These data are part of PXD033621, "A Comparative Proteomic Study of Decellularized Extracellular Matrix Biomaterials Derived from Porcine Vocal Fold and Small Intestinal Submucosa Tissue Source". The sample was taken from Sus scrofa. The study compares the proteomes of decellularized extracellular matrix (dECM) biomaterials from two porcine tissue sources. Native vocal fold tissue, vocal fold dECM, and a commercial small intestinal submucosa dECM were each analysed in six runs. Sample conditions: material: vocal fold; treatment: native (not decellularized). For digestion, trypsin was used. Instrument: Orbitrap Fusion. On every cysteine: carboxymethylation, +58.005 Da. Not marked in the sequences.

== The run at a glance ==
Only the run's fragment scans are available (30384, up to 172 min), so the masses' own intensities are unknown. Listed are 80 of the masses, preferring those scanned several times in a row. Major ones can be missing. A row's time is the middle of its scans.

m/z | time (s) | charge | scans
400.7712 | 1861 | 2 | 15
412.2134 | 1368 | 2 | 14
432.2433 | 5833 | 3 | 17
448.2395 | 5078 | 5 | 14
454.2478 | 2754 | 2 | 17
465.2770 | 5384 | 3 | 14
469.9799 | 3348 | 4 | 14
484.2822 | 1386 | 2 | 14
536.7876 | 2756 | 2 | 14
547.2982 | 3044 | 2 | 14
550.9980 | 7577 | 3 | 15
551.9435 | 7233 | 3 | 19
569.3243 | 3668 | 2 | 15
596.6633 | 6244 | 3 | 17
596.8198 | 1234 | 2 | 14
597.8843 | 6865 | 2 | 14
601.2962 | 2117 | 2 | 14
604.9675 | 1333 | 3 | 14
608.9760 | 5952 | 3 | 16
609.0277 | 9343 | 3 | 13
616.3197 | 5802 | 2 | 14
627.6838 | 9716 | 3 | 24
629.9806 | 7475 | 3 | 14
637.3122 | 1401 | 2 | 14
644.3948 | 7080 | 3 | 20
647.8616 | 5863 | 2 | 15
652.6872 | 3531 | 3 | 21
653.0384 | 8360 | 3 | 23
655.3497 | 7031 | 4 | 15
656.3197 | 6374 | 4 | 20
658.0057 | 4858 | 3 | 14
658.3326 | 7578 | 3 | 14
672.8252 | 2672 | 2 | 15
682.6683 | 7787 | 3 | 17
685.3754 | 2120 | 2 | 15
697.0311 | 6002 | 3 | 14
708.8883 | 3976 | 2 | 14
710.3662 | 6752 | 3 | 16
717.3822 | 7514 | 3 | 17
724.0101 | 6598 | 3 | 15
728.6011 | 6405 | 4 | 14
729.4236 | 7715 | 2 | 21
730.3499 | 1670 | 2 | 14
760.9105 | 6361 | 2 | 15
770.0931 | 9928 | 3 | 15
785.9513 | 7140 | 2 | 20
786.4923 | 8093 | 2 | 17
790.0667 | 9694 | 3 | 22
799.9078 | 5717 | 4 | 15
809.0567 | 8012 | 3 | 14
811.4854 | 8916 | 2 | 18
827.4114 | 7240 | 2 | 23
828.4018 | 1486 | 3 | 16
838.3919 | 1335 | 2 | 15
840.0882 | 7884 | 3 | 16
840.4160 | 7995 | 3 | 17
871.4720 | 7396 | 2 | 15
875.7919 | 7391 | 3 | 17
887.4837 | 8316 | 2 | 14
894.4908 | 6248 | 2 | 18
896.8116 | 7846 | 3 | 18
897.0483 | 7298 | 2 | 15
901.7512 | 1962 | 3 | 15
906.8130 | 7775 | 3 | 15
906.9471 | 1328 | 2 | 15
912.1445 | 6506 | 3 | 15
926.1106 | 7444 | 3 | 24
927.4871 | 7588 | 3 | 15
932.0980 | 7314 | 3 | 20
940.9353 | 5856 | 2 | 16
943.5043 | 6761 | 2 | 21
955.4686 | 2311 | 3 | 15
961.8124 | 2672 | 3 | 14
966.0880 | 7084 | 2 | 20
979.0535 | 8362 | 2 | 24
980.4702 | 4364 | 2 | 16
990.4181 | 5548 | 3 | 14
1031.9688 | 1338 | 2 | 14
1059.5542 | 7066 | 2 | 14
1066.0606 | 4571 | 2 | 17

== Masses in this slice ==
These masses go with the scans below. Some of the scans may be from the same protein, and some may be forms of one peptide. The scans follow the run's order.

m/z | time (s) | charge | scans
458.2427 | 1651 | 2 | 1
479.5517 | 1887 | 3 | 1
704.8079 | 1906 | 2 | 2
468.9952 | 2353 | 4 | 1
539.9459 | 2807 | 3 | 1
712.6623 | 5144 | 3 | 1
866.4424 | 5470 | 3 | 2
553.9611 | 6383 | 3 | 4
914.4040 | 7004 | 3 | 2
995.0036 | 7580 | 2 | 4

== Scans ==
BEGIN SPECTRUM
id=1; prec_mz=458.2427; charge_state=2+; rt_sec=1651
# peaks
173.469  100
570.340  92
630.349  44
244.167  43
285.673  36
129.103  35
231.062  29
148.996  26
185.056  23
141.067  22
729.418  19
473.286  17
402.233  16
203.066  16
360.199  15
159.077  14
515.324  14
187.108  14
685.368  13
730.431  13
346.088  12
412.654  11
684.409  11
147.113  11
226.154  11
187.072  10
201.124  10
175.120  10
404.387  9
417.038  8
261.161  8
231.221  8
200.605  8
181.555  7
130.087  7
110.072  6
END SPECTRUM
Top candidate: ADVDLSAPK, near certain
Fragment ions:
129.103  y1-H2O
130.087  y1-NH3
147.113  y1
159.077  a2
187.072  b2
226.154  y2-H2O
244.167  y2
402.233  y4
515.324  y5
630.349  y6
729.418  y7

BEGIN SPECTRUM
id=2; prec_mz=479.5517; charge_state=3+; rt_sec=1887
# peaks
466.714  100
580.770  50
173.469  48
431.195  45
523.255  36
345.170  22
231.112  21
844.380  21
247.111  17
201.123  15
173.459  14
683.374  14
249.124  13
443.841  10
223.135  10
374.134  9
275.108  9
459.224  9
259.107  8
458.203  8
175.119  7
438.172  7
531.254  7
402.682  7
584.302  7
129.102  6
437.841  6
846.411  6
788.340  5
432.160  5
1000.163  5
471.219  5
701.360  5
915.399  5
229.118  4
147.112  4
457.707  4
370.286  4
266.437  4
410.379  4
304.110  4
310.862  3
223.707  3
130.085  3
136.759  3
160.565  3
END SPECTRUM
Top candidate: EFDIAGDEDNRR, near certain
Fragment ions:
175.119  y1
201.123  int(DI-CO)
223.135  y3++
229.118  int(DI)
249.124  a2
259.107  b2-H2O
345.170  y5++
374.134  b3-H2O
402.682  y6++
431.195  y7++
457.707  y8-H2O++
458.203  y8-NH3++
466.714  y8++
523.255  y9++
580.770  y10++
915.399  y8-NH3

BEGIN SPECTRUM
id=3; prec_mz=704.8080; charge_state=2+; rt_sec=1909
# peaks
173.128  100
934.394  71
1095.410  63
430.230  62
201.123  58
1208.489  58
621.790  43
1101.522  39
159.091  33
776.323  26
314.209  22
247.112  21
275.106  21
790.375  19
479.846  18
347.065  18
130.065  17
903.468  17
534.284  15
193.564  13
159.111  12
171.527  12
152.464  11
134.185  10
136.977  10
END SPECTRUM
Top candidate: TVLCGTCGQPADK, very likely
Fragment ions:
173.128  a2
201.123  b2
247.112  int(LC-CO)
275.106  int(LC)
314.209  b3
430.230  y4
776.323  y7
934.394  y9
1095.410  y10
1208.489  y11

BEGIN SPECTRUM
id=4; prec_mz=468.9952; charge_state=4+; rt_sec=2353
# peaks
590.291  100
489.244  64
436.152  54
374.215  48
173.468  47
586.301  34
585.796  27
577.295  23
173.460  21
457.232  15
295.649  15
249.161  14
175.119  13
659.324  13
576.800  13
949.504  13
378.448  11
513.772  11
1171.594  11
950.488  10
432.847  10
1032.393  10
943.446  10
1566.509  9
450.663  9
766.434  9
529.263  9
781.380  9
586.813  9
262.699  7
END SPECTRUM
Top candidate: KVFSHQADLSGITDQAR, very likely
Fragment ions:
175.119  y1
295.649  y5++
374.215  y3
457.232  b8++
489.244  y4
513.772  b9++
529.263  y10-H2O++
576.800  b11-H2O++
585.796  b11++
586.301  b11++ M+1
590.291  y5

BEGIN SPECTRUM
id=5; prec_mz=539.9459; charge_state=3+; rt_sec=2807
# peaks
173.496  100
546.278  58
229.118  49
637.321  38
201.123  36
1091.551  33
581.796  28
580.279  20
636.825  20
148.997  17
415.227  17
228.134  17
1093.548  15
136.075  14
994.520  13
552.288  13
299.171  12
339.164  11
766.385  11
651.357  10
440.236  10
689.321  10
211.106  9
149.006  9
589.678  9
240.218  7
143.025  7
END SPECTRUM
Top candidate: VEVQAPDIDVHGPGGK, near certain
Fragment ions:
201.123  a2
211.106  b2-H2O
228.134  int(VQ)
229.118  b2
299.171  int(VQA)
415.227  y5
440.236  y9++
546.278  y11++
552.288  y6
581.796  y12++
636.825  y13-H2O++
651.357  y7
766.385  y8
1091.551  y11

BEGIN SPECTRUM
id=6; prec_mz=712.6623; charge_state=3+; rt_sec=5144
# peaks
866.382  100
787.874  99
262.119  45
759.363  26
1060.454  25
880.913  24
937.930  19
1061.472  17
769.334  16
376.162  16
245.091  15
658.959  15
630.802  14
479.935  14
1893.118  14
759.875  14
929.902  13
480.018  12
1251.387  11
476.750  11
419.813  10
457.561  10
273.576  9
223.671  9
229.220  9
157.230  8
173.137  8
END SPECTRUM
Top candidate: FNNWGGSLSLGHPFGATGCR, very likely
Fragment ions:
245.091  b2-NH3
262.119  b2
376.162  b3
759.363  y15++
769.334  y7
787.874  y16++
866.382  y8
880.913  y17++
937.930  y18++
1060.454  y10

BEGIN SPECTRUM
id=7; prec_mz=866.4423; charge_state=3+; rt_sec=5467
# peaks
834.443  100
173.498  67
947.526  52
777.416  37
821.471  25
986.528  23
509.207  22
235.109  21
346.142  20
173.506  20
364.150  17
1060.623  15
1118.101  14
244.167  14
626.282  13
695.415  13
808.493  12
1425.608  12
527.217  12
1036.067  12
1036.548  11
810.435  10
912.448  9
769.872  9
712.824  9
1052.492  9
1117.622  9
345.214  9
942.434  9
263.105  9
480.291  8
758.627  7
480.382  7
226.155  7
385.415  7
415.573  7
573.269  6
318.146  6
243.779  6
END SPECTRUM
Top candidate: DFTYVSQDPKDQLLLGPTYATPK, near certain
Fragment ions:
226.155  y2-H2O
235.109  a2
244.167  y2
263.105  b2
345.214  y3
346.142  b3-H2O
364.150  b3
509.207  b4-H2O
527.217  b4
626.282  b5
695.415  int(PKDQLL)
712.824  b12++
777.416  y7
821.471  y15++
834.443  y8
947.526  y9
986.528  y18++
1036.067  y19++
1060.623  y10

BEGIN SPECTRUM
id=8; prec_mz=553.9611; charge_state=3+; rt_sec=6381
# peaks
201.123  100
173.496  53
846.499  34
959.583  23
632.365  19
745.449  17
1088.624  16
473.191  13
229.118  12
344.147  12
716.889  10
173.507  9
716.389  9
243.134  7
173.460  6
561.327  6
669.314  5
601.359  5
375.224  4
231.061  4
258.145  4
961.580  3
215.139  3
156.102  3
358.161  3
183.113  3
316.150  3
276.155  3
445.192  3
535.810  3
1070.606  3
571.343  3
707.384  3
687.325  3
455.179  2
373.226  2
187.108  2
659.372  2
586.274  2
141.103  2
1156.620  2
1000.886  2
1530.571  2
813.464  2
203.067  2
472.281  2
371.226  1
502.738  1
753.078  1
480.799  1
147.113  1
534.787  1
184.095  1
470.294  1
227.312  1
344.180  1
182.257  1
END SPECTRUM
Top candidate: not identified

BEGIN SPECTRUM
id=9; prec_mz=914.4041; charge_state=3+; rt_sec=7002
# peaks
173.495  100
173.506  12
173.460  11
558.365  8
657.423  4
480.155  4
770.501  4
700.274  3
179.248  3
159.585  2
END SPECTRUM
Top candidate: LEEEDEDQEDGESGCTFLVGLIQK, toss-up
Fragment ions:
558.365  y5
657.423  y6
770.501  y7

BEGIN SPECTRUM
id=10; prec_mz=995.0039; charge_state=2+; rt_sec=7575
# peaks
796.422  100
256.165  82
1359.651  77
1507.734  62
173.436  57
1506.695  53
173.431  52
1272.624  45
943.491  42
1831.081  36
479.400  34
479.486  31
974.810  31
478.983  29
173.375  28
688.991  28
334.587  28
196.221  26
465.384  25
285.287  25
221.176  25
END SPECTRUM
Top candidate: none found

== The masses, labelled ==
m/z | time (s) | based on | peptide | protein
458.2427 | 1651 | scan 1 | ADVDLSAPK | PDZ domain-containing protein (A0A8D1PL61)
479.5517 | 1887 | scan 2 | EFDIAGDEDNRR | SH3 domain binding glutamate rich protein (A0A8D1BCT0)
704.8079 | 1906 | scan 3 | TVLCGTCGQPADK | LMNA
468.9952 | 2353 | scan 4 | KVFSHQADLSGITDQAR | Serpin domain-containing protein (A0A8D0S8K0)
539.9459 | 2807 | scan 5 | VEVQAPDIDVHGPGGK | PDZ domain-containing protein (A0A8D1PL61)
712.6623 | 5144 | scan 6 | FNNWGGSLSLGHPFGATGCR | HADHB
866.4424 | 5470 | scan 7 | DFTYVSQDPKDQLLLGPTYATPK | HADHB
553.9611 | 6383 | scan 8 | not assigned | -
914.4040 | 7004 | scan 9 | LEEEDEDQEDGESGCTFLVGLIQK (uncertain) | Calpain-2 catalytic subunit (A0A8D1V4E1), if the peptide is right
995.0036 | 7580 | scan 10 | not assigned | -

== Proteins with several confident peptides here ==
- Scans 1 and 5: 2 peptides of PDZ domain-containing protein (A0A8D1PL61). These scans cover residues 415-430 and 1027-1035 of its 5620 residues.
- Scans 6 and 7: 2 peptides of Trifunctional enzyme subunit beta, mitochondrial (HADHB, A0A8D1ME30). These scans cover residues 376-398 and 454-473 of its 534 residues.